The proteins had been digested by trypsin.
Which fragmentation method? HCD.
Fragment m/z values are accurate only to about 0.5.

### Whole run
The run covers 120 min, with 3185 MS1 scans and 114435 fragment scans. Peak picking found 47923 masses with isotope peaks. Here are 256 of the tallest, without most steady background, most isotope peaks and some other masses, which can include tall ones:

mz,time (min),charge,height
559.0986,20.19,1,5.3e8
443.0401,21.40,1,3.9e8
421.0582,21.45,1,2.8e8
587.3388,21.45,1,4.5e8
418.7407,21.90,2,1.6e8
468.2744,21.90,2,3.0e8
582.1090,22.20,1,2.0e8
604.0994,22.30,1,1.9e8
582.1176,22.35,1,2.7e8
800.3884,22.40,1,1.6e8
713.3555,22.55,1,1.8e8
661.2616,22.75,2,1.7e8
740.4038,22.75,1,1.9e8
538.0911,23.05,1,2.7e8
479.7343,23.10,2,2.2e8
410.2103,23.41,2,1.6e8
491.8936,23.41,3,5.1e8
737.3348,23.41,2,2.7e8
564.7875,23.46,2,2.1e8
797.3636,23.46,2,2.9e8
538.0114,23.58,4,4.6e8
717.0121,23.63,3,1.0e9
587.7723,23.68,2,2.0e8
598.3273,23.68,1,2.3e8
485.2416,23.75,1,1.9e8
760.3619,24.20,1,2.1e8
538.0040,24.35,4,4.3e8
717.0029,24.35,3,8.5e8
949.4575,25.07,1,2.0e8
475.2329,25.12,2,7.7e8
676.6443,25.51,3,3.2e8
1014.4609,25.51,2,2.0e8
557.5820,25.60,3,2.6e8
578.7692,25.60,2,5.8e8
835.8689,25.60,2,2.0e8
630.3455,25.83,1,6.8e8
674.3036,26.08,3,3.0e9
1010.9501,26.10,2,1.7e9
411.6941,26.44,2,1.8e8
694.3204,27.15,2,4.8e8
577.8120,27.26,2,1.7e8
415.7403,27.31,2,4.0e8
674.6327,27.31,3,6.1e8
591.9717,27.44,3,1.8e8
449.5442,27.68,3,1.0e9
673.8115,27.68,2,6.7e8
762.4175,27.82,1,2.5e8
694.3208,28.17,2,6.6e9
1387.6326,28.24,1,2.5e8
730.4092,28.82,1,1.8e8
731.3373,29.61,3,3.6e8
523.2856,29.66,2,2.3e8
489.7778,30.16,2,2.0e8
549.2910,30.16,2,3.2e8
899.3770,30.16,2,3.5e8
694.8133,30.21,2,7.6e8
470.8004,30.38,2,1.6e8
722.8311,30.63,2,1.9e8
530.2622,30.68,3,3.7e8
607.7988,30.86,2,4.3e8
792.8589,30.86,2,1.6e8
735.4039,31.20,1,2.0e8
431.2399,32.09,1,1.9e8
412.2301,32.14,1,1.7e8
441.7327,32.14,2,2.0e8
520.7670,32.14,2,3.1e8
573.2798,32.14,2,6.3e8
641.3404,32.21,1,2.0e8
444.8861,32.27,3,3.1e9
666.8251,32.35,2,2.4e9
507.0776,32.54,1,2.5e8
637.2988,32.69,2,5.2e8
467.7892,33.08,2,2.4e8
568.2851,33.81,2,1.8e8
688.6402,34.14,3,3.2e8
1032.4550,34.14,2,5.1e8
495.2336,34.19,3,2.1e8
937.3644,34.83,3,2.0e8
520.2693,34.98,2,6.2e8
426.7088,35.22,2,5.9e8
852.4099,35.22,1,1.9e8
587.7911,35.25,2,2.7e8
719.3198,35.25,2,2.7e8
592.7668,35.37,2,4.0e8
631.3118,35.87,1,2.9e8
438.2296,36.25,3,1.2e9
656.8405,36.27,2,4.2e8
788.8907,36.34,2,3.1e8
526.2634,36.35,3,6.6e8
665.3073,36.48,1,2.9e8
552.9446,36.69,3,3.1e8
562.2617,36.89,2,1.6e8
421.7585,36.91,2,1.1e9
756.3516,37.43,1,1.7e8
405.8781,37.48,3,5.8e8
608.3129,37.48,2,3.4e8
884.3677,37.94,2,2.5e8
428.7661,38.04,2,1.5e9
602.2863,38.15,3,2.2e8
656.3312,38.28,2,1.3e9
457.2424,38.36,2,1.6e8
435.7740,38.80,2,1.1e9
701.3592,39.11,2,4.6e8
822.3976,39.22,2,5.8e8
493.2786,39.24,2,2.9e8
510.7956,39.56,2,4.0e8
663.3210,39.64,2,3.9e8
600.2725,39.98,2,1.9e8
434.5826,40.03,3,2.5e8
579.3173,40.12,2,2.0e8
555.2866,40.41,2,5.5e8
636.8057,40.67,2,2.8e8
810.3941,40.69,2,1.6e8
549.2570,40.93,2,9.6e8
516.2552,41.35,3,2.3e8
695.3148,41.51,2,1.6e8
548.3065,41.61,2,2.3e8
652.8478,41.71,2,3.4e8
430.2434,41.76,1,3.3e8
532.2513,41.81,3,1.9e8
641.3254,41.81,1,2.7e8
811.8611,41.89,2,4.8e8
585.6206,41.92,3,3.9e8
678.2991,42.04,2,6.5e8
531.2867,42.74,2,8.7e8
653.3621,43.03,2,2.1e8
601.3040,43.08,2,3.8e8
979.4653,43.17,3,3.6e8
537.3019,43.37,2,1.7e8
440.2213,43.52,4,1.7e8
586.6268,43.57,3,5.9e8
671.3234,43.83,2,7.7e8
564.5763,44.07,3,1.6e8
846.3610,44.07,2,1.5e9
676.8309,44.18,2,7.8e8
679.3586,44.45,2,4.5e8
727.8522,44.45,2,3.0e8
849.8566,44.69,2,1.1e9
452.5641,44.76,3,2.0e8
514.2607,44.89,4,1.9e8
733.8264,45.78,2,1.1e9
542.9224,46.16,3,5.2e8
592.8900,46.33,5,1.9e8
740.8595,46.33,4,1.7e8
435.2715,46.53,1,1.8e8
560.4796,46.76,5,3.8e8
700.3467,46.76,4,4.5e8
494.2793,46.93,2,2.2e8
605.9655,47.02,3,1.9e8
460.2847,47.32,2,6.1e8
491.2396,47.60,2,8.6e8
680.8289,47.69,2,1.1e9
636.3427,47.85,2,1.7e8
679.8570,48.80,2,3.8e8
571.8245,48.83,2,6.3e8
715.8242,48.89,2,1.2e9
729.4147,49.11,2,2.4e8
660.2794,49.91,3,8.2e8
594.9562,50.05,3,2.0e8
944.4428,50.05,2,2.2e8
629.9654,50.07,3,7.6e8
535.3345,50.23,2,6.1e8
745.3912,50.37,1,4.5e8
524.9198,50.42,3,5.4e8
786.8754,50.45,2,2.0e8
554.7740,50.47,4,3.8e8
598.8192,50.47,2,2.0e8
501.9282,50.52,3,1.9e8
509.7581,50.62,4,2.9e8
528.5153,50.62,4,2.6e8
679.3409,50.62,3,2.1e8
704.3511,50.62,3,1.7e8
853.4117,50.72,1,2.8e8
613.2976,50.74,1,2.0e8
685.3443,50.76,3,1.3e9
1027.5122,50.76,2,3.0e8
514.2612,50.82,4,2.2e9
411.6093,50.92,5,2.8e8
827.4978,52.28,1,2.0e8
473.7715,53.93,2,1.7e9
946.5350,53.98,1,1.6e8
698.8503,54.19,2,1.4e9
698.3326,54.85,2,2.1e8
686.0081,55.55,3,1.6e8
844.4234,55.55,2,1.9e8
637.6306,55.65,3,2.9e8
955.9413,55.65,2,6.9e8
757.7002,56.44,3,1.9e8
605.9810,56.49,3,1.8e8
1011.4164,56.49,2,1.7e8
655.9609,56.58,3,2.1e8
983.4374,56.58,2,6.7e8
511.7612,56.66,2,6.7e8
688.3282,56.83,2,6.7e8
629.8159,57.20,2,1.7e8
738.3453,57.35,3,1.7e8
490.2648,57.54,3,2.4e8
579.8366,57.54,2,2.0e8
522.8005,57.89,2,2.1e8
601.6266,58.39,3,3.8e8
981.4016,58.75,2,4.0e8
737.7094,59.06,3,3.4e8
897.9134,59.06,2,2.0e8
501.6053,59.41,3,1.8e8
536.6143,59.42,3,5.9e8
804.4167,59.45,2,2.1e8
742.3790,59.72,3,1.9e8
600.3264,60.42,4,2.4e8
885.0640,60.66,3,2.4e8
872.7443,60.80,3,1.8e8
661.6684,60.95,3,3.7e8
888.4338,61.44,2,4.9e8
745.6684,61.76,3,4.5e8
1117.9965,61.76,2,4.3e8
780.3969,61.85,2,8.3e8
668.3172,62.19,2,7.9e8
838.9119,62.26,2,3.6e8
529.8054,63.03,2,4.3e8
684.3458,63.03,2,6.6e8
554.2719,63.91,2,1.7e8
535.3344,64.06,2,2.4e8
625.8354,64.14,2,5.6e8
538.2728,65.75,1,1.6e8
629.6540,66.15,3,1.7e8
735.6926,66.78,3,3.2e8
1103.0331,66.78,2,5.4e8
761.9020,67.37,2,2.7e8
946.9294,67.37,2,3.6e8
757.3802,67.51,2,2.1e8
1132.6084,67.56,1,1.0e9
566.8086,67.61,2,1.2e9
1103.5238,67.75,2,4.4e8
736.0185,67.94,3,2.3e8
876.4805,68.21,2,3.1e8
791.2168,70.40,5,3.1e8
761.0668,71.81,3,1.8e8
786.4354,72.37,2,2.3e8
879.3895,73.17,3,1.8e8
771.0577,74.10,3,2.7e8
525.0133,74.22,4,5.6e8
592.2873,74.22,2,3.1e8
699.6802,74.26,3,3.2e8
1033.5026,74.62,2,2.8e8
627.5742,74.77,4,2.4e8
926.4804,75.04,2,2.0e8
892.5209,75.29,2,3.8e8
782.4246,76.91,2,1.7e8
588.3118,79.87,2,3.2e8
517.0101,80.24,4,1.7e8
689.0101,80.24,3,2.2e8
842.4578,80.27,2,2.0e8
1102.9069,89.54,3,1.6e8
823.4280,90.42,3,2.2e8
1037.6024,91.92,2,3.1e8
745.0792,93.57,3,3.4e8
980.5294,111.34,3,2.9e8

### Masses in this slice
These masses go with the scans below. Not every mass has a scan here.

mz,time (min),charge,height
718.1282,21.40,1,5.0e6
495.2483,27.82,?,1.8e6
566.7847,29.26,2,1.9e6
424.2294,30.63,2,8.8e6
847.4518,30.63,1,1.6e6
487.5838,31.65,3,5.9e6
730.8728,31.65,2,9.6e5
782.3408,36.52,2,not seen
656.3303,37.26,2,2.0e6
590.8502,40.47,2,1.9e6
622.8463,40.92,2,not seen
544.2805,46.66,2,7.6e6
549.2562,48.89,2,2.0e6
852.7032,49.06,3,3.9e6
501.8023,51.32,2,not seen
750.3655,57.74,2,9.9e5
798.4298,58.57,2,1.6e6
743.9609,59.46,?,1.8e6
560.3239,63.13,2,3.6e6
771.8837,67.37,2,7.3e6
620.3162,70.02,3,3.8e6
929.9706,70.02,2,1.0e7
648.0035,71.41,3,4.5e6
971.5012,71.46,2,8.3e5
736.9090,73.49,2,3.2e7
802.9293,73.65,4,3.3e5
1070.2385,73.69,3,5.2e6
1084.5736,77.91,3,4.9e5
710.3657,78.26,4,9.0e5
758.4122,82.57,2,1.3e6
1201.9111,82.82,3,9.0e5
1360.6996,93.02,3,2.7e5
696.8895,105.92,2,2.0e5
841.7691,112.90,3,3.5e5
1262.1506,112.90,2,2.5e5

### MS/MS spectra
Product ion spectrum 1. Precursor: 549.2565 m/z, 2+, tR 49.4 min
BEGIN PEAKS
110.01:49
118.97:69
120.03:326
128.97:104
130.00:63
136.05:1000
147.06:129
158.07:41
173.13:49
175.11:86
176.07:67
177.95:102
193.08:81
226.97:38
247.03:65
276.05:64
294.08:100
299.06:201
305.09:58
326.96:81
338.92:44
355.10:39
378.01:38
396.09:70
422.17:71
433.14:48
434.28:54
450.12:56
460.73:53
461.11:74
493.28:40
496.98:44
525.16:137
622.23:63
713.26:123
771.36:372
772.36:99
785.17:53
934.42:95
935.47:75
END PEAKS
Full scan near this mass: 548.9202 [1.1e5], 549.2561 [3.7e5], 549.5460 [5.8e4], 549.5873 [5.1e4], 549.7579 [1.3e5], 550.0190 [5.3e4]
Fragment assignments:
- 120.03: F immonium
- 158.07: y1-NH3
- 175.11: y1
- 276.05: y5^2
- 299.06: a2
- 305.09: y2-NH3
- 326.96: b2
- 433.14: y4-NH3
- 450.12: y4
- 771.36: y7
- 772.36: y7 13C
- 934.42: y8
Peptide candidates:
1. YYGYTGAFR, probable, 85%

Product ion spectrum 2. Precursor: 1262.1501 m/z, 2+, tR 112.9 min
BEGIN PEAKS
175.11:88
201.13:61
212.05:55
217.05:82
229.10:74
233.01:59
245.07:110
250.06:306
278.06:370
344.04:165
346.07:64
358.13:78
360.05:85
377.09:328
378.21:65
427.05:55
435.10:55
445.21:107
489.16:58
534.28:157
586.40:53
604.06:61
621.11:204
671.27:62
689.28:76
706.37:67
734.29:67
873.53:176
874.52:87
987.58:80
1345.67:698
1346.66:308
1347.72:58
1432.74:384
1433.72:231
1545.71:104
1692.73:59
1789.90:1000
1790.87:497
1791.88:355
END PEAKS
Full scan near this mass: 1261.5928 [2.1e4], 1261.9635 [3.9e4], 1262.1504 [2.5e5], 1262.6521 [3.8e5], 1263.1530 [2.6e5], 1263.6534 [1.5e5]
Fragment assignments:
- 175.11: y1
- 250.06: a2
- 278.06: b2
- 360.05: b3-NH3
- 377.09: b3
- 378.21: b3 13C
- 435.10: y3
- 489.16: b4-NH3
- 534.28: y4
- 604.06: b5-NH3
- 621.11: b5
- 706.37: a6
- 734.29: b6
- 873.53: y7
- 874.52: y7 13C
- 987.58: y8
- 1345.67: y11
- 1346.66: y11 13C
- 1432.74: y12
- 1433.72: y12 13C
- 1545.71: y13
- 1692.73: y14
- 1789.90: y15
- 1790.87: y15 13C
Peptide candidates:
1. NYVEDIPFLSPNFNPLEVFIR, confident, 99%

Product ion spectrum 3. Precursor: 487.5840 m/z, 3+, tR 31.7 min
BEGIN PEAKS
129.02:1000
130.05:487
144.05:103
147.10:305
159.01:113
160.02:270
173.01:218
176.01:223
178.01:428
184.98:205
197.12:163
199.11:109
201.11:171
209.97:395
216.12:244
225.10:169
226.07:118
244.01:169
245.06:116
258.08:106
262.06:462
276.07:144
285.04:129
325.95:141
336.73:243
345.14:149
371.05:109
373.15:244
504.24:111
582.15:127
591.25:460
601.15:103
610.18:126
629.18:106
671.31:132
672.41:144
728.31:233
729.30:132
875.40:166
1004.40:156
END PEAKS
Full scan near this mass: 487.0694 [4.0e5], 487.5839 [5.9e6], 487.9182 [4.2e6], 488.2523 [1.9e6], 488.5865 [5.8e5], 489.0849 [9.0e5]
Fragment assignments:
- 129.02: y1-H2O
- 147.10: y1
- 225.10: b2-NH3
- 262.06: y2
- 373.15: y3-H2O
- 504.24: y4
- 591.25: y5
- 610.18: y10^2
- 728.31: y6
- 729.30: y6 13C
- 875.40: y7
- 1004.40: y8
Peptide candidates:
1. KLSQEFHSLEDK, confident, 99%

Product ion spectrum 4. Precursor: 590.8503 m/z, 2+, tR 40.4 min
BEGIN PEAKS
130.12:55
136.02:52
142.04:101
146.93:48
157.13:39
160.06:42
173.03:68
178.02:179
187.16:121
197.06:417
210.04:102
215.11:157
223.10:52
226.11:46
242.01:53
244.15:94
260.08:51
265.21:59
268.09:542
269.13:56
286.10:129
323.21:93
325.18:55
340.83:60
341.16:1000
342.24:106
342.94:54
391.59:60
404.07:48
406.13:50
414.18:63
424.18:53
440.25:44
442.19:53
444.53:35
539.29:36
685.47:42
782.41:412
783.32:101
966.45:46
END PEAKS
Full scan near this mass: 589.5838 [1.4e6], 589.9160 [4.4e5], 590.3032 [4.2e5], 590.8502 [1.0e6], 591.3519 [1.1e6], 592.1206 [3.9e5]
Fragment assignments:
- 130.12: y1-NH3
- 146.93: y1
- 187.16: a2
- 197.06: b2-H2O
- 215.11: b2
- 226.11: y2-H2O
- 244.15: y2
- 268.09: b3-H2O
- 286.10: b3
- 323.21: y3-H2O
- 341.16: y3
- 391.59: y8^2
- 440.25: y4
- 685.47: y7
- 782.41: y8
- 783.32: y8 13C
- 966.45: y10
Peptide candidates:
1. ITALPGSTVPPK, confident, 99%

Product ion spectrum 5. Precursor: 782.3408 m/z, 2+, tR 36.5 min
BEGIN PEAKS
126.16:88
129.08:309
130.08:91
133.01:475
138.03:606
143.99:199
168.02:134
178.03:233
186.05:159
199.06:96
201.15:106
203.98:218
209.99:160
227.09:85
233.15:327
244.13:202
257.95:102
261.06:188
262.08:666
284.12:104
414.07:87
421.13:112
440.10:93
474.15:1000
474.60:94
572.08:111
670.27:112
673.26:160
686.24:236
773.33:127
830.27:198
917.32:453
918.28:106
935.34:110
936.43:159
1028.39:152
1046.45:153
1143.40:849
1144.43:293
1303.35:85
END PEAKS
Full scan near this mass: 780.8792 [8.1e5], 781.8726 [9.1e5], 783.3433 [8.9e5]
Fragment assignments:
- 233.15: a2
- 244.13: y2-H2O or b2-NH3
- 261.06: b2
- 262.08: y2
- 421.13: b3
- 474.15: y4
- 572.08: y11^2 or y5-NH3
- 686.24: y6
- 830.27: y8
- 917.32: y9
- 918.28: y9 13C
- 1028.39: y10-H2O
- 1046.45: y10
- 1143.40: y11
- 1144.43: y11 13C
- 1303.35: y12
Peptide candidates:
1. LFC[+57.0215]PESGSPDPDSR, confident, 99%

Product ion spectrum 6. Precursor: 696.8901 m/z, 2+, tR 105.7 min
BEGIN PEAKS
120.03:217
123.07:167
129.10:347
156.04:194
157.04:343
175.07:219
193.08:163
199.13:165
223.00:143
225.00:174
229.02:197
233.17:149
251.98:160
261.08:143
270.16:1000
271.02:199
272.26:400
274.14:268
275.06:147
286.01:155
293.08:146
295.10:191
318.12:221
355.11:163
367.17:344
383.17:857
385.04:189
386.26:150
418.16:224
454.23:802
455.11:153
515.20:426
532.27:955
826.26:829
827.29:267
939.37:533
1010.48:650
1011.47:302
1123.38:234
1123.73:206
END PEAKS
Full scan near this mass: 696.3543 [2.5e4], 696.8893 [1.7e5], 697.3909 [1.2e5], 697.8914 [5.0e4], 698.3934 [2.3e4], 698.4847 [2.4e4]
Fragment assignments:
- 129.10: a1
- 157.04: b1
- 175.07: y1
- 251.98: b2-H2O
- 270.16: b2
- 355.11: a3
- 383.17: b3
- 418.16: y3-NH3
- 454.23: b4
- 455.11: b4 13C
- 515.20: y4-NH3
- 532.27: y4
- 826.26: y6
- 827.29: y6 13C
- 939.37: y7
- 1010.48: y8
- 1011.47: y8 13C
- 1123.73: y9
Peptide candidates:
1. [+43.0058]-LIIALMYPPYR, probable, 90%

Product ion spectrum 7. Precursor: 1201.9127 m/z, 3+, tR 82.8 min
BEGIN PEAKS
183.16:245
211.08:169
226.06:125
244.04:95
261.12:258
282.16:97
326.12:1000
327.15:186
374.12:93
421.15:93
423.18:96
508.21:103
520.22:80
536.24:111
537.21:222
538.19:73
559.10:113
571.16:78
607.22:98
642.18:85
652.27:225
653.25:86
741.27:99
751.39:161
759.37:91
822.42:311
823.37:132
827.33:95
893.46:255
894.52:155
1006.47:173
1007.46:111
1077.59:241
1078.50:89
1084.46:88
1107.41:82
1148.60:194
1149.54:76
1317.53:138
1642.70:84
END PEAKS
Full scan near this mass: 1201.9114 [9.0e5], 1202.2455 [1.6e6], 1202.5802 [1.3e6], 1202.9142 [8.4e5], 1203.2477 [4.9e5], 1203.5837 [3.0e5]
Fragment assignments: no assignments
Peptide candidates: unknown

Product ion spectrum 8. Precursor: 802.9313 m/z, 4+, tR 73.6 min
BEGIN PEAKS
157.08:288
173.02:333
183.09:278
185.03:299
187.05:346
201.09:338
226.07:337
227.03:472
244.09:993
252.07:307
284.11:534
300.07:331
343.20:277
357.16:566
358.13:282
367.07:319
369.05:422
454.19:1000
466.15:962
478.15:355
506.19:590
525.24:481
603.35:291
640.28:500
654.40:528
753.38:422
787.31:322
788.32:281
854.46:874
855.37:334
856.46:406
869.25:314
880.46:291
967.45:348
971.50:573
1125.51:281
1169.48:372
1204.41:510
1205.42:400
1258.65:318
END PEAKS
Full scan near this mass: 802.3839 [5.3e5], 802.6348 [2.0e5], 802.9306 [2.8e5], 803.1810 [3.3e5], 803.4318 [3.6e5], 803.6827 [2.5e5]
Fragment assignments:
- 226.07: y2-H2O
- 244.09: y2
- 357.16: y3
- 454.19: y4
- 506.19: b4
- 525.24: y5
- 603.35: b5
- 654.40: y6
- 753.38: y7
- 854.46: y8
- 855.37: y8 13C
- 856.46: b8
- 967.45: y9
- 971.50: b9
- 1125.51: y11
- 1169.48: b11
Peptide candidates:
1. KYTLPPGVDPTQVSSSLSPEGTLTVEAPLPK, probable, 90%

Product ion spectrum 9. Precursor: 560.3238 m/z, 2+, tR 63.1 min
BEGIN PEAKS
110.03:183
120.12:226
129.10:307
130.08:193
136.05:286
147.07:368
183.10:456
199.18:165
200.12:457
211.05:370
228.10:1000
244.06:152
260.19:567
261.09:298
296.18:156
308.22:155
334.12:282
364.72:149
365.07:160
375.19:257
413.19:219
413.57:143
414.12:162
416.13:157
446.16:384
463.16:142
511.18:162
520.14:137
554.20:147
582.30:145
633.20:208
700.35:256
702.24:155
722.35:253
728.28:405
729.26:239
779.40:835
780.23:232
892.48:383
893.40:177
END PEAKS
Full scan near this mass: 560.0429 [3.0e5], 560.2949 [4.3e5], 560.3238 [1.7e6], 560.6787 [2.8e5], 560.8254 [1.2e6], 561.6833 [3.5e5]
Fragment assignments:
- 129.10: y1-H2O
- 136.05: Y immonium
- 147.07: y1
- 200.12: a2
- 211.05: b2-NH3
- 228.10: b2
- 260.19: y2
- 375.19: y3
- 446.16: y4
- 722.35: y6
- 779.40: y7
- 780.23: y7 13C
- 892.48: y8
- 893.40: y8 13C
Peptide candidates:
1. LNIGYIADLK, confident, 99%

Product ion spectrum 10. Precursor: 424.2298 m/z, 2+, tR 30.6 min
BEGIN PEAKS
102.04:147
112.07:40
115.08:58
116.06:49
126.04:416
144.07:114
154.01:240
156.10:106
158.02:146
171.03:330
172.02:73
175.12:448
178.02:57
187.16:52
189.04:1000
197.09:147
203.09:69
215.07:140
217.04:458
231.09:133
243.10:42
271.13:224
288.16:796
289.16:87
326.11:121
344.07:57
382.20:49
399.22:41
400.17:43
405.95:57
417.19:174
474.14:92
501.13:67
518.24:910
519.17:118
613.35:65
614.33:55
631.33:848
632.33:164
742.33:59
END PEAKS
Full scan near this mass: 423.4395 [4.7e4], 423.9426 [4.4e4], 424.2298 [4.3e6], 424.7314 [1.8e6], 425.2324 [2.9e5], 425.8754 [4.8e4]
Fragment assignments:
- 158.02: y1-NH3
- 175.12: y1
- 189.04: a2
- 217.04: b2
- 271.13: y2-NH3
- 288.16: y2
- 399.22: y3-H2O
- 400.17: y3-NH3
- 417.19: y3
- 501.13: y4-NH3
- 518.24: y4
- 519.17: y4 13C
- 613.35: y5-H2O
- 631.33: y5
- 632.33: y5 13C
- 742.33: y6-H2O
Peptide candidates:
1. SEITELR, confident, 98%

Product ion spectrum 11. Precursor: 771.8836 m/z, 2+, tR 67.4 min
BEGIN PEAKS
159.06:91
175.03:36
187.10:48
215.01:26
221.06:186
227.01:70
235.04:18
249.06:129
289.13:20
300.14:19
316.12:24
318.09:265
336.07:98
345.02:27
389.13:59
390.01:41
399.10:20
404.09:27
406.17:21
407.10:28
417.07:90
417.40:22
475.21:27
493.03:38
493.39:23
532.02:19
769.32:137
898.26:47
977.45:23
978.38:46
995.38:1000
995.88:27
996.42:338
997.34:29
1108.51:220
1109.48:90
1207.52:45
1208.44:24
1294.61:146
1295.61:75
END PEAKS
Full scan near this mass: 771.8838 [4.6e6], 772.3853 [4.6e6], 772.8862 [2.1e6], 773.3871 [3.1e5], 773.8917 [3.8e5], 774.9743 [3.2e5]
Fragment assignments:
- 175.03: y1
- 221.06: a2
- 249.06: b2
- 318.09: b3-H2O
- 336.07: b3
- 389.13: y3-NH3
- 406.17: y3
- 407.10: a4
- 417.07: b4-H2O
- 475.21: y4-H2O
- 493.03: y4
- 769.32: y6
- 898.26: y7
- 977.45: y8-H2O
- 978.38: y8-NH3
- 995.38: y8
- 1108.51: y9
- 1109.48: y9 13C
- 1207.52: y10
- 1208.44: y10 13C
- 1294.61: y11
- 1295.61: y11 13C
Peptide candidates:
1. TFSVLPEYLSC[+57.0215]AR, confident, 99%

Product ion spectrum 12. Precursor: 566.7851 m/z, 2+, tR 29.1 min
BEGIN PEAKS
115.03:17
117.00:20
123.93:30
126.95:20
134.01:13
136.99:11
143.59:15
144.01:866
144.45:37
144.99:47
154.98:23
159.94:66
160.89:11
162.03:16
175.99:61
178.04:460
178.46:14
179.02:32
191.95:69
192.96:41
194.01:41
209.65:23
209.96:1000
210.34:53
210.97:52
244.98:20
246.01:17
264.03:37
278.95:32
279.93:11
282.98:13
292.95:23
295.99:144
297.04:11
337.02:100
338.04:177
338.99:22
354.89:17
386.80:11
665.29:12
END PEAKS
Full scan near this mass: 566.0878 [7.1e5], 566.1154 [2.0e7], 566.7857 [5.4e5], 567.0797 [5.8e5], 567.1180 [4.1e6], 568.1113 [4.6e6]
Fragment assignments:
- 338.04: y2
Peptide candidates:
1. PLQEPETYR, possible, 50%

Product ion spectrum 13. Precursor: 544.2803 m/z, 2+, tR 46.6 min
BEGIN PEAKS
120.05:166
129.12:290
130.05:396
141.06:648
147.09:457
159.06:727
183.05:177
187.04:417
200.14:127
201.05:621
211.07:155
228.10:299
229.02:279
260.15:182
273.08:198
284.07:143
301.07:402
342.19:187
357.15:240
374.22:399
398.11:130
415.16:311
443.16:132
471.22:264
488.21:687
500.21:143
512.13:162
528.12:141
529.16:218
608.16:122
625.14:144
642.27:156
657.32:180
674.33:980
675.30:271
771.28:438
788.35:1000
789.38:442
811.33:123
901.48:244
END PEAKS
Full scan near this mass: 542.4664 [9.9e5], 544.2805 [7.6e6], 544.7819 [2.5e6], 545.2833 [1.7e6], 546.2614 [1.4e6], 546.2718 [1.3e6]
Fragment assignments:
- 129.12: y1-H2O
- 130.05: y1-NH3
- 147.09: y1
- 187.04: b2
- 260.15: y2
- 357.15: y3-NH3
- 374.22: y3
- 471.22: y4-NH3
- 488.21: y4
- 657.32: y5-NH3
- 674.33: y5
- 675.30: y5 13C
- 788.35: y6
- 789.38: y6 13C
- 811.33: b7-NH3
- 901.48: y7
Peptide candidates:
1. ADLNWNNLK, confident, 99%

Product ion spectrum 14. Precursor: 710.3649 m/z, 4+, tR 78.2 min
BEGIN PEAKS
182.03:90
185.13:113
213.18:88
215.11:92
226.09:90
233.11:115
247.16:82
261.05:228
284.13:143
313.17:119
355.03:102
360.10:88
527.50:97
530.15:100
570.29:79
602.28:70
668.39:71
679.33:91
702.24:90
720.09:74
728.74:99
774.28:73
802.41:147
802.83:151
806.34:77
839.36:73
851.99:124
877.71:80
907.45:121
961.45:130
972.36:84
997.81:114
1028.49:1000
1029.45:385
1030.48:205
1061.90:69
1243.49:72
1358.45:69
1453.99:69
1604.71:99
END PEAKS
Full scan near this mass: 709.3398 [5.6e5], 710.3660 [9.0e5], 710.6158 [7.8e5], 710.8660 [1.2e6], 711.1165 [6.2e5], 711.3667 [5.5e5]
Fragment assignments:
- 233.11: a2
- 261.05: b2
- 360.10: b3
- 530.15: y4
- 602.28: b5
- 679.33: y11^2
- 728.74: y12^2
- 802.83: y13^2
- 851.99: y14^2
- 907.45: y15-NH3^2 or y15-H2O^2
- 997.81: y16^2
- 1028.49: y8
- 1029.45: y8 13C
- 1061.90: y17^2
- 1243.49: y10
Peptide candidates:
1. FLVLENEYQVFVNSKPIC[+57.0215]QFAHR, confident, 99%

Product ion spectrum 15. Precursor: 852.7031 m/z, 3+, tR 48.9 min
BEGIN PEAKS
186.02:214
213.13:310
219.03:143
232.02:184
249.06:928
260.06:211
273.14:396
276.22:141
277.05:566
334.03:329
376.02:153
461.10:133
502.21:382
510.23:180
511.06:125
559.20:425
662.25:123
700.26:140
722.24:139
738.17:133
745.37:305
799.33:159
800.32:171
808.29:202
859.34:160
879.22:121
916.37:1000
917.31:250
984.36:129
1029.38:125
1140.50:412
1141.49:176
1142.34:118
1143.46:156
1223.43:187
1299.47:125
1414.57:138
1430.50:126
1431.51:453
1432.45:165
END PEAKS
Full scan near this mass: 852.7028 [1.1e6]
Fragment assignments: no assignments
Peptide candidates: no reliable match

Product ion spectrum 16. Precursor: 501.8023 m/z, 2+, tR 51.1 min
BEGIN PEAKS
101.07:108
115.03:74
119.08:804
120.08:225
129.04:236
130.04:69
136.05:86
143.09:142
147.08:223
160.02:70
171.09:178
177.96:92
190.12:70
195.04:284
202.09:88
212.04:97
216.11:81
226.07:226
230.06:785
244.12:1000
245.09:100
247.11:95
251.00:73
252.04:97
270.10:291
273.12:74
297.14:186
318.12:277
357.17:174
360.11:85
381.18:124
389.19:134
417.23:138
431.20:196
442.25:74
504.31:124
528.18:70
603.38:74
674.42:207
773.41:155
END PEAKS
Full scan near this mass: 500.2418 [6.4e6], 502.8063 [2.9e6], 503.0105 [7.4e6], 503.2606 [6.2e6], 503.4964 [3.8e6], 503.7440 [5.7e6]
Fragment assignments:
- 120.08: F immonium
- 129.04: y1-H2O
- 147.08: y1
- 202.09: a2
- 212.04: b2-H2O
- 226.07: y2-H2O
- 230.06: b2
- 244.12: y2
- 357.17: y3
- 504.31: y4
- 603.38: y5
- 674.42: y6
- 773.41: y7
Peptide candidates:
1. TQVAVFLPK, confident, 99%

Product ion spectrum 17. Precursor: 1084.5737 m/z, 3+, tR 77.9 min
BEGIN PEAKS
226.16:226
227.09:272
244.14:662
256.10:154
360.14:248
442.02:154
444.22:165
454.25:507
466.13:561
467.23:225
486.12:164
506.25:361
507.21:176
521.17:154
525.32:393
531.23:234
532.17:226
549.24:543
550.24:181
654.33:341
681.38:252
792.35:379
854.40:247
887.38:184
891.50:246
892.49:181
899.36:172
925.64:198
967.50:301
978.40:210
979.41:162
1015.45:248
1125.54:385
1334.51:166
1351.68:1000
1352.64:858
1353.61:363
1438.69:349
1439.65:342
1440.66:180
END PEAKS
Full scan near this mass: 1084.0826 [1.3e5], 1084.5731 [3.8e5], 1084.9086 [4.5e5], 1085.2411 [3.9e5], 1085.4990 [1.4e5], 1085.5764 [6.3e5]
Fragment assignments: no assignments
Peptide candidates: no confident match

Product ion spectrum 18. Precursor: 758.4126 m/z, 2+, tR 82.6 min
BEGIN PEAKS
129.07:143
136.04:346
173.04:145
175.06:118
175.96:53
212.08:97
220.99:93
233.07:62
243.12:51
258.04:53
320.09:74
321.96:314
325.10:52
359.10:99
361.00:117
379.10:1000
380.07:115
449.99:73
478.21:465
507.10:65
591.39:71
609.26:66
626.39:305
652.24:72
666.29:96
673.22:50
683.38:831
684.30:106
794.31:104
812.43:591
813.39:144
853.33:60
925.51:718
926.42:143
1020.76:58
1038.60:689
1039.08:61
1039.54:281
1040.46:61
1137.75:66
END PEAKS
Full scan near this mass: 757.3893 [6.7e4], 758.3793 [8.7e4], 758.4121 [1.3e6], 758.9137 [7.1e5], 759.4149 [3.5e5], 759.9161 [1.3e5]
Fragment assignments:
- 136.04: Y immonium
- 175.06: y1
- 321.96: b2
- 359.10: y3
- 361.00: b3-H2O
- 379.10: b3
- 380.07: b3 13C
- 478.21: b4
- 591.39: b5
- 609.26: y6-NH3
- 626.39: y6
- 666.29: y7-NH3
- 683.38: y7
- 684.30: y7 13C
- 812.43: y8
- 813.39: y8 13C
- 925.51: y9
- 926.42: y9 13C
- 1038.60: y10
- 1137.75: y11
Peptide candidates:
1. [+43.0058]-DYGVLLEGPGLALR, probable, 85%

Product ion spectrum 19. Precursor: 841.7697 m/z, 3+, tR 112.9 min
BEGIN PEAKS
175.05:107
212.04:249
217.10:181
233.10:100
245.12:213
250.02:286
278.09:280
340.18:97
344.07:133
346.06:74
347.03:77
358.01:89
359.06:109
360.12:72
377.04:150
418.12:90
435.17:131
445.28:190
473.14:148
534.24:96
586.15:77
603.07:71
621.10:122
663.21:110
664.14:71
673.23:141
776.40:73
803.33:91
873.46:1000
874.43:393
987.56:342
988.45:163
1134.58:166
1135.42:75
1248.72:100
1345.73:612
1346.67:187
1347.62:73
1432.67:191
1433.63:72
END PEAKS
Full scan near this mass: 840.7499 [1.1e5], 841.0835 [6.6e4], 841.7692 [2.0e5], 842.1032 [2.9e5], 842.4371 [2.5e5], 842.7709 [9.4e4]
The same neutral mass as scan 2, at another charge and at about the same time. Recurring here: scan 2's b5, y1, y3, y4, y7, y8, y11 and y12.
Fragment assignments:
- 175.05: y1
- 250.02: a2
- 278.09: b2
- 359.06: b3-H2O
- 377.04: b3
- 418.12: y3-NH3
- 435.17: y3
- 534.24: y4
- 603.07: b5-H2O
- 621.10: b5
- 663.21: y5
- 673.23: y11^2
- 776.40: y6
- 803.33: a7
- 873.46: y7
- 987.56: y8
- 988.45: y8 13C
- 1134.58: y9
- 1135.42: y9 13C
- 1248.72: y10
- 1345.73: y11
- 1346.67: y11 13C
- 1432.67: y12
- 1433.63: y12 13C
Peptide candidates:
1. NYVEDIPFLSPNFNPLEVFIR, confident, 99%

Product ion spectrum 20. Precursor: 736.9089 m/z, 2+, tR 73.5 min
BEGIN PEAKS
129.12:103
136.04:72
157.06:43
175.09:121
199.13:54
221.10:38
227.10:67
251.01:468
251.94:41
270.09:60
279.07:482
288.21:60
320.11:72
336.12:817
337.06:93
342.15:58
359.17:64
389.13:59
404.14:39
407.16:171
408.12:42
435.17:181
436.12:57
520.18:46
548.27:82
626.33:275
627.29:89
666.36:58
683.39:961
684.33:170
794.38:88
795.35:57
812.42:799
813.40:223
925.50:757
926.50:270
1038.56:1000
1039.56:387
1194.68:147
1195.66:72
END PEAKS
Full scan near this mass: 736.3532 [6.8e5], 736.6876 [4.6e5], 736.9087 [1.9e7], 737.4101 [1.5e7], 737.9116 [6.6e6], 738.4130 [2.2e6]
Relative to scan 18, this peptide measures about 43.01 Da lighter. Recurring here: that scan's y1, y3, y6, y7, y8, y9 and y10. Shifted by that mass: scan 18's b2 to 279.07, b3 to 336.12, b4 to 435.17, b5 to 548.27.
Fragment assignments:
- 136.04: Y immonium
- 157.06: y1-H2O
- 175.09: y1
- 251.01: a2
- 270.09: y2-H2O
- 279.07: b2
- 288.21: y2
- 336.12: b3
- 359.17: y3
- 407.16: a4
- 435.17: b4
- 436.12: b4 13C
- 520.18: a5
- 548.27: b5
- 626.33: y6
- 627.29: y6 13C
- 666.36: y7-NH3
- 683.39: y7
- 684.33: y7 13C
- 794.38: y8-H2O
- 812.42: y8
- 813.40: y8 13C
- 925.50: y9
- 926.50: y9 13C
- 1038.56: y10
- 1039.56: y10 13C
- 1194.68: y12
- 1195.66: y12 13C
Peptide candidates:
1. DYGVLLEGPGLALR, confident, 99%

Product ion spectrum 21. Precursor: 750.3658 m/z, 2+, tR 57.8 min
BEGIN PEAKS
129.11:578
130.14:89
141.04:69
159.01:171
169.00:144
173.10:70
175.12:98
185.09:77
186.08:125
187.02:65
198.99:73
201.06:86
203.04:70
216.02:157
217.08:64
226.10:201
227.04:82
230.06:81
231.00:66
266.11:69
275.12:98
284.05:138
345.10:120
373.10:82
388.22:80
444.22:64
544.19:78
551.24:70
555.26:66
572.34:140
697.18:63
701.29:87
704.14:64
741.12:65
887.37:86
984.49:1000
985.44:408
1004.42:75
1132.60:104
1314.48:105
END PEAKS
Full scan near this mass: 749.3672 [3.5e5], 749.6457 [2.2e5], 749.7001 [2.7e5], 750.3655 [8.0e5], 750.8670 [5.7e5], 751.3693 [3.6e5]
Fragment assignments:
- 159.01: W immonium
- 169.00: b2-NH3
- 175.12: y1
- 186.08: b2
- 284.05: b3-NH3
- 345.10: y3
- 388.22: b4
- 444.22: y4
- 555.26: y5-NH3
- 572.34: y5
- 701.29: y6
- 887.37: y7
- 984.49: y8
- 985.44: y8 13C
- 1314.48: y11
Peptide candidates:
1. GQDSQPWEQVLGR, confident, 99%

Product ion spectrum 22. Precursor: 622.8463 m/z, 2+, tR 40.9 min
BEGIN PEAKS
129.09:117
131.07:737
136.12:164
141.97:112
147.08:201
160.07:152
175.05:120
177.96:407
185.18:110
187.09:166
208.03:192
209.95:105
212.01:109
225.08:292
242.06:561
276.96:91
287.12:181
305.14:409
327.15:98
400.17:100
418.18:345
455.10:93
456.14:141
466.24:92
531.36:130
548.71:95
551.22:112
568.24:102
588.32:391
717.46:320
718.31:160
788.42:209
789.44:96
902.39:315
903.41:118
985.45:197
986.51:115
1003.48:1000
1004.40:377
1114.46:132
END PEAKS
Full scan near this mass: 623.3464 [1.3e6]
Fragment assignments:
- 129.09: y1-H2O
- 147.08: y1
- 225.08: b2-NH3
- 242.06: b2
- 287.12: y3-H2O
- 305.14: y3
- 400.17: y4-H2O
- 418.18: y4
- 531.36: y5
- 588.32: y6
- 717.46: y7
- 718.31: y7 13C
- 788.42: y8
- 789.44: y8 13C
- 902.39: y9
- 903.41: y9 13C
- 985.45: y10-H2O
- 1003.48: y10
- 1004.40: y10 13C
- 1114.46: y11-NH3
Peptide candidates:
1. LQTNAEGLIGTK, confident, 99%

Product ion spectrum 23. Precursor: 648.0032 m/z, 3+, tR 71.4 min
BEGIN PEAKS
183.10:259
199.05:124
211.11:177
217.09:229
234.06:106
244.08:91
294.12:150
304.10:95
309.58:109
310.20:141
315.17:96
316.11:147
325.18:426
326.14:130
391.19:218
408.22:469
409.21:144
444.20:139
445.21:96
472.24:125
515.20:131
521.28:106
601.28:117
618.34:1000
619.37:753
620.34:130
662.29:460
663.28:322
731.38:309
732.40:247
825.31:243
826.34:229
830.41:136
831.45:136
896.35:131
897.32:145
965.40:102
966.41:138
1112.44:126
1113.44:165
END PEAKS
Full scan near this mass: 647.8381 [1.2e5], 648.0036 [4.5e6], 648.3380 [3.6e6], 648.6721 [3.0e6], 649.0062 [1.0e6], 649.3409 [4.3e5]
Fragment assignments:
- 244.08: b2
- 294.12: y2
- 309.58: y5^2
- 315.17: b3
- 391.19: y3-NH3
- 408.22: y3
- 409.21: y3 13C
- 444.20: b4
- 515.20: b5
- 521.28: y4
- 601.28: y5-NH3
- 618.34: y5
- 662.29: b6
- 731.38: y6
- 825.31: b7
- 830.41: y7
- 896.35: b8
- 965.40: b9-H2O
- 966.41: b9-NH3
- 1112.44: b10
Peptide candidates:
1. KDAEAFYASEVLPINFK, confident, 99%

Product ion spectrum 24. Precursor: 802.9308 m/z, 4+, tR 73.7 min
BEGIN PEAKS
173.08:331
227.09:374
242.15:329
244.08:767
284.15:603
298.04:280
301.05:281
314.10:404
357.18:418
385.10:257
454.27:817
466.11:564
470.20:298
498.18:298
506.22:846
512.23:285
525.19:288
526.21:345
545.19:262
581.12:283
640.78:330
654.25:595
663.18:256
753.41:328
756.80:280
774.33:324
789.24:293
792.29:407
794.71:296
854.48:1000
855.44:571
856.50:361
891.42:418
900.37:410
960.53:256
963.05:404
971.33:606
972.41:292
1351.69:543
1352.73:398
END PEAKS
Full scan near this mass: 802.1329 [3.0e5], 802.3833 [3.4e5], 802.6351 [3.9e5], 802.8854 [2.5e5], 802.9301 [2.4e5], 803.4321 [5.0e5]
The same precursor as scan 8 and at about the same time. Recurring here: that scan's b9, y2, y3, y4, y5, y6, y7 and y8.
Fragment assignments:
- 244.08: y2
- 357.18: y3
- 454.27: y4
- 506.22: b4
- 525.19: y5
- 654.25: y6
- 753.41: y7
- 854.48: y8
- 855.44: y8 13C
- 971.33: b9
- 972.41: b9 13C
- 1351.69: y13
- 1352.73: y13 13C
Peptide candidates:
1. KYTLPPGVDPTQVSSSLSPEGTLTVEAPLPK, probable, 90%

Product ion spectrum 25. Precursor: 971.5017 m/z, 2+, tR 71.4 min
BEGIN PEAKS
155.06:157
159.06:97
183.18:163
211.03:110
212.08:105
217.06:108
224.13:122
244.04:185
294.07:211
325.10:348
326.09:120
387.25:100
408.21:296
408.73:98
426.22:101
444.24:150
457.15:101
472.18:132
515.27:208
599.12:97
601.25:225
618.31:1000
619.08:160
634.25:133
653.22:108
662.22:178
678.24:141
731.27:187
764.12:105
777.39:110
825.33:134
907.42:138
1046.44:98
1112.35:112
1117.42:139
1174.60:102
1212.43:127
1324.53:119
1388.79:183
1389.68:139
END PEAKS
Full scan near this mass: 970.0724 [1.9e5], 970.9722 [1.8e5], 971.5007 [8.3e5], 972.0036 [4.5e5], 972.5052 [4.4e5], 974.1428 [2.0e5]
Same neutral mass as scan 23, at another charge and at about the same time. The peaks in common include that scan's b5, b6, b7, b10, y2, y3, y5 and y6.
Fragment assignments:
- 244.04: b2
- 294.07: y2
- 408.21: y3
- 426.22: b4-H2O
- 444.24: b4
- 515.27: b5
- 601.25: y5-NH3
- 618.31: y5
- 634.25: a6
- 662.22: b6
- 731.27: y6
- 825.33: b7
- 907.42: y16^2
- 1046.44: y9
- 1112.35: b10
- 1117.42: y10
- 1324.53: b12
Peptide candidates:
1. KDAEAFYASEVLPINFK, confident, 99%

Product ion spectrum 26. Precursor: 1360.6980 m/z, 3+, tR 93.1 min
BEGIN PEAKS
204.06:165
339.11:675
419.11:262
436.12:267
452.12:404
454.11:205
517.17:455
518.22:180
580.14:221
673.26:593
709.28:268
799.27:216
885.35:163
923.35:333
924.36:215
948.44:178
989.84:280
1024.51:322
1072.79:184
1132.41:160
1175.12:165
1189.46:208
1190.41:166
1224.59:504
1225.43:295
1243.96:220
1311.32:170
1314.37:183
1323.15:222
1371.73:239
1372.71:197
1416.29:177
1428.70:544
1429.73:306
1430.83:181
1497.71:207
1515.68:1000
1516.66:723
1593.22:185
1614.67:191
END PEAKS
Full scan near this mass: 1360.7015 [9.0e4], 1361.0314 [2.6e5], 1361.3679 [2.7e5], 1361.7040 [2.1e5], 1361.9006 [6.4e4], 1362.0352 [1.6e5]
Fragment assignments:
- 339.11: b3
- 419.11: y7^2
- 452.12: b4
- 517.17: y4
- 518.22: y4 13C
- 580.14: b5
- 673.26: y6
- 709.28: b6
- 923.35: y8
- 924.36: y8 13C
- 1024.51: y9
- 1132.41: b11-H2O
- 1224.59: y11
- 1225.43: y11 13C
- 1371.73: y12
- 1372.71: y12 13C
- 1416.29: y26^2
- 1428.70: y13
- 1429.73: y13 13C
- 1497.71: y14-H2O
- 1515.68: y14
- 1516.66: y14 13C
- 1614.67: y15
Peptide candidates:
1. [-17.0265]-QVQLQESGPSLVKPSQTLSLTC[+57.0215]TVSGFSLTSYGVGWVR, probable, 90%

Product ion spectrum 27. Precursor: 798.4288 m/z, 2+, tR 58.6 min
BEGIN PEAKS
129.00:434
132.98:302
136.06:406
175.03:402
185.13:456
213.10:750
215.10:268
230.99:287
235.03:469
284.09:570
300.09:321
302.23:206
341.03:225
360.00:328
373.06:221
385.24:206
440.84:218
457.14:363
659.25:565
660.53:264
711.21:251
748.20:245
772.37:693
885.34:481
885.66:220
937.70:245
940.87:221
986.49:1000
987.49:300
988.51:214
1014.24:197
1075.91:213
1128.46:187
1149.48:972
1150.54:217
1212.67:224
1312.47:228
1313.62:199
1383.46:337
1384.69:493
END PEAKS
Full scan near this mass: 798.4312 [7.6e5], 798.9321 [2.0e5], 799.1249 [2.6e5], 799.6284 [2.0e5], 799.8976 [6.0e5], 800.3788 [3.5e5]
Fragment assignments:
- 136.06: Y immonium
- 175.03: y1
- 185.13: a2
- 213.10: b2
- 284.09: b3
- 360.00: y3
- 457.14: y4-NH3
- 659.25: y6
- 711.21: b6
- 772.37: y7
- 885.34: y8
- 986.49: y9
- 987.49: y9 13C
- 1149.48: y10
- 1150.54: y10 13C
- 1312.47: y11
- 1313.62: y11 13C
- 1383.46: y12
Peptide candidates:
1. LVAYYTLINANGQR, confident, 99%

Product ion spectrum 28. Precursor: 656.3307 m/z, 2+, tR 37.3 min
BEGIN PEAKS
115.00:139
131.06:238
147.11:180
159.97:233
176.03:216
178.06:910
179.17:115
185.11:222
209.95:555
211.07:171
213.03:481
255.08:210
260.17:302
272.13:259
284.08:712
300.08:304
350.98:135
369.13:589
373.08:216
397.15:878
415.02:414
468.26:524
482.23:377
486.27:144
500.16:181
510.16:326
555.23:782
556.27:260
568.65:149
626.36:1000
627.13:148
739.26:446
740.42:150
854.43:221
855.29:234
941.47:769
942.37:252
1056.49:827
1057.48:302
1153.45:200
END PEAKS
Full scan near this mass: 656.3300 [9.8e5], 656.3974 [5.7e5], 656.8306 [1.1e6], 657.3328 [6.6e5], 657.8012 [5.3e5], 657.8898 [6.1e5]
Fragment assignments:
- 131.06: a2
- 255.08: y2-NH3
- 272.13: y2
- 468.26: y4
- 555.23: y5
- 556.27: y5 13C
- 626.36: y6
- 739.26: y7 or b8-H2O
- 854.43: y8
- 941.47: y9
- 942.37: y9 13C
- 1056.49: y10
- 1057.48: y10 13C
- 1153.45: y11
Peptide candidates:
1. SAPDSDLASPVPR, confident, 99%

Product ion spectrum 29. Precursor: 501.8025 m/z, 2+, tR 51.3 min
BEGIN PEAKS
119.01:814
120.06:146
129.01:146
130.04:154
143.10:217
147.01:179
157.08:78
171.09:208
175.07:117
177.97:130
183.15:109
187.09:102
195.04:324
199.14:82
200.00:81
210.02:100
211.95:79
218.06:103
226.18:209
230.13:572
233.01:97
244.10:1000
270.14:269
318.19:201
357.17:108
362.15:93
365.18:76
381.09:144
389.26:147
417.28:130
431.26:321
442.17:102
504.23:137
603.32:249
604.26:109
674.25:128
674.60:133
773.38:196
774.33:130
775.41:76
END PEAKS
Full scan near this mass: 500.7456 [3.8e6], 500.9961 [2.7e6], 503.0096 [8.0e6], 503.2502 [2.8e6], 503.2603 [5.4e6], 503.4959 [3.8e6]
Same precursor as scan 16 and at about the same time. Recurring here: scan 16's b2, y1, y2, y3, y4, y5, y6 and y7.
Fragment assignments:
- 120.06: F immonium
- 129.01: y1-H2O
- 130.04: y1-NH3
- 147.01: y1
- 211.95: b2-H2O
- 226.18: y2-H2O
- 230.13: b2
- 244.10: y2
- 357.17: y3
- 504.23: y4
- 603.32: y5
- 604.26: y5 13C
- 674.25: y6
- 773.38: y7
Peptide candidates:
1. TQVAVFLPK, confident, 99%

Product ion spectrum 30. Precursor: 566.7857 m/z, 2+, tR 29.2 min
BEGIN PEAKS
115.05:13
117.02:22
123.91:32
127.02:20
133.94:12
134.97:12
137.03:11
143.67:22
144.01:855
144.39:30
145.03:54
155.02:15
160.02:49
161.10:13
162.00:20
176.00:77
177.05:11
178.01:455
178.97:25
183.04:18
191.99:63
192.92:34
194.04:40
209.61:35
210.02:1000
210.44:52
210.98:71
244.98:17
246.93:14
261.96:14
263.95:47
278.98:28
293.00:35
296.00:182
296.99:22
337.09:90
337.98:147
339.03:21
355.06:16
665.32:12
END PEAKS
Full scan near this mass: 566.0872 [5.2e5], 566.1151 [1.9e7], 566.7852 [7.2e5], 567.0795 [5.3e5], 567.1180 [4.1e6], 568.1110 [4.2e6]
Fragment assignments:
- 337.98: y2
Peptide candidates:
1. PLQEPETYR, possible, 50%

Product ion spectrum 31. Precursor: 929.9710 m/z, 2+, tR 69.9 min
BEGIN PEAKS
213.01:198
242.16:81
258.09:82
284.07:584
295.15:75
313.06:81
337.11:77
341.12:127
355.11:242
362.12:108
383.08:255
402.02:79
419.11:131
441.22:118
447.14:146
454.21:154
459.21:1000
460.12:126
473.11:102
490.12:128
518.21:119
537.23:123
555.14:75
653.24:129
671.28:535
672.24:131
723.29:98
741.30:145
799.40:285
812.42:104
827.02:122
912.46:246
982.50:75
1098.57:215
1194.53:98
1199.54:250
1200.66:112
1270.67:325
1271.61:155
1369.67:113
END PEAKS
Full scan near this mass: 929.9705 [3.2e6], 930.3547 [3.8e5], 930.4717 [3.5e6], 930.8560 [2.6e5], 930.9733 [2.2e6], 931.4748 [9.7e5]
Fragment assignments:
- 258.09: y2-NH3
- 362.12: y3
- 402.02: b3-NH3
- 419.11: b3
- 441.22: y4-H2O
- 459.21: y4
- 460.12: y4 13C
- 473.11: b4-NH3
- 490.12: b4
- 653.24: y6-H2O
- 671.28: y6
- 672.24: y6 13C
- 799.40: y7
- 827.02: y15^2
- 912.46: y8
- 1098.57: y9
- 1199.54: y10
- 1200.66: y10 13C
- 1270.67: y11
- 1271.61: y11 13C
- 1369.67: y12
Peptide candidates:
1. [+43.0058]-YPDAVATWLKPDPSQK, probable, 85%

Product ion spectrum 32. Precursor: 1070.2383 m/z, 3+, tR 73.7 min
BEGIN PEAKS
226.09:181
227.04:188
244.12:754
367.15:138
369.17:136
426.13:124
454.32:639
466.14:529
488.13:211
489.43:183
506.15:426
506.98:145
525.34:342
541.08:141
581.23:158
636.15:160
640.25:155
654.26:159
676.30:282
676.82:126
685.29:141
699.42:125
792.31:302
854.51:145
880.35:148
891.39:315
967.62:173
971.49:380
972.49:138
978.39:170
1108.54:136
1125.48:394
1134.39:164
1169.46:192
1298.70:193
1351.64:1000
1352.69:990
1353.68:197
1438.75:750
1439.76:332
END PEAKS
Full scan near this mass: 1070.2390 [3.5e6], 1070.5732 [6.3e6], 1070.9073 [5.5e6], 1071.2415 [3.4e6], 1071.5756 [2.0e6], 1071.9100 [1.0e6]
The same neutral mass as scan 24, at another charge and at about the same time. Recurring here: scan 24's b4, b9, y2, y4, y5, y6, y8 and y13.
Fragment assignments:
- 226.09: y2-H2O
- 227.04: y2-NH3
- 244.12: y2
- 454.32: y4
- 488.13: b4-H2O
- 506.15: b4
- 506.98: b4 13C
- 525.34: y5
- 654.26: y6
- 676.30: y13^2
- 854.51: y8
- 967.62: y9
- 971.49: b9
- 972.49: b9 13C
- 978.39: b19^2
- 1108.54: y11-NH3
- 1125.48: y11
- 1351.64: y13
- 1352.69: y13 13C
- 1438.75: y14
- 1439.76: y14 13C
Peptide candidates:
1. KYTLPPGVDPTQVSSSLSPEGTLTVEAPLPK, probable, 90%

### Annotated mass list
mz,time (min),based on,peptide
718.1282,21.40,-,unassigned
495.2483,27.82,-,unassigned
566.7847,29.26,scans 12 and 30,PLQEPETYR (uncertain)
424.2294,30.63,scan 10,SEITELR
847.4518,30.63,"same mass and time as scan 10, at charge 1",SEITELR
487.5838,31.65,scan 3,KLSQEFHSLEDK
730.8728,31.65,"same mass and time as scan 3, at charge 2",KLSQEFHSLEDK
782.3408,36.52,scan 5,LFC[+57.0215]PESGSPDPDSR
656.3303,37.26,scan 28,SAPDSDLASPVPR
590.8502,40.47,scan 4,ITALPGSTVPPK
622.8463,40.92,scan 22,LQTNAEGLIGTK
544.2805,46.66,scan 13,ADLNWNNLK
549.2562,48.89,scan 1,YYGYTGAFR
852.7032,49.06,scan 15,unassigned
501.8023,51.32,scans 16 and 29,TQVAVFLPK
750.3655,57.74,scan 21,GQDSQPWEQVLGR
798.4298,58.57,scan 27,LVAYYTLINANGQR
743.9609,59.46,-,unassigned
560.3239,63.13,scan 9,LNIGYIADLK
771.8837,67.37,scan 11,TFSVLPEYLSC[+57.0215]AR
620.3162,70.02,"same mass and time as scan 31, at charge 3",[+43.0058]-YPDAVATWLKPDPSQK
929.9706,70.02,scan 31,[+43.0058]-YPDAVATWLKPDPSQK
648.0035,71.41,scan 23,KDAEAFYASEVLPINFK
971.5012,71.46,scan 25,KDAEAFYASEVLPINFK
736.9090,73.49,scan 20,DYGVLLEGPGLALR
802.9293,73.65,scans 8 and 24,KYTLPPGVDPTQVSSSLSPEGTLTVEAPLPK
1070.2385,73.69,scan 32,KYTLPPGVDPTQVSSSLSPEGTLTVEAPLPK
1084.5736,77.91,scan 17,unassigned
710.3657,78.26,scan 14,FLVLENEYQVFVNSKPIC[+57.0215]QFAHR
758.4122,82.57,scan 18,[+43.0058]-DYGVLLEGPGLALR
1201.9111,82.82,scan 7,unassigned
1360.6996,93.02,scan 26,[-17.0265]-QVQLQESGPSLVKPSQTLSLTC[+57.0215]TVSGFSLTSYGVGWVR
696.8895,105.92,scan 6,[+43.0058]-LIIALMYPPYR
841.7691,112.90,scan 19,NYVEDIPFLSPNFNPLEVFIR
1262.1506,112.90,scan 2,NYVEDIPFLSPNFNPLEVFIR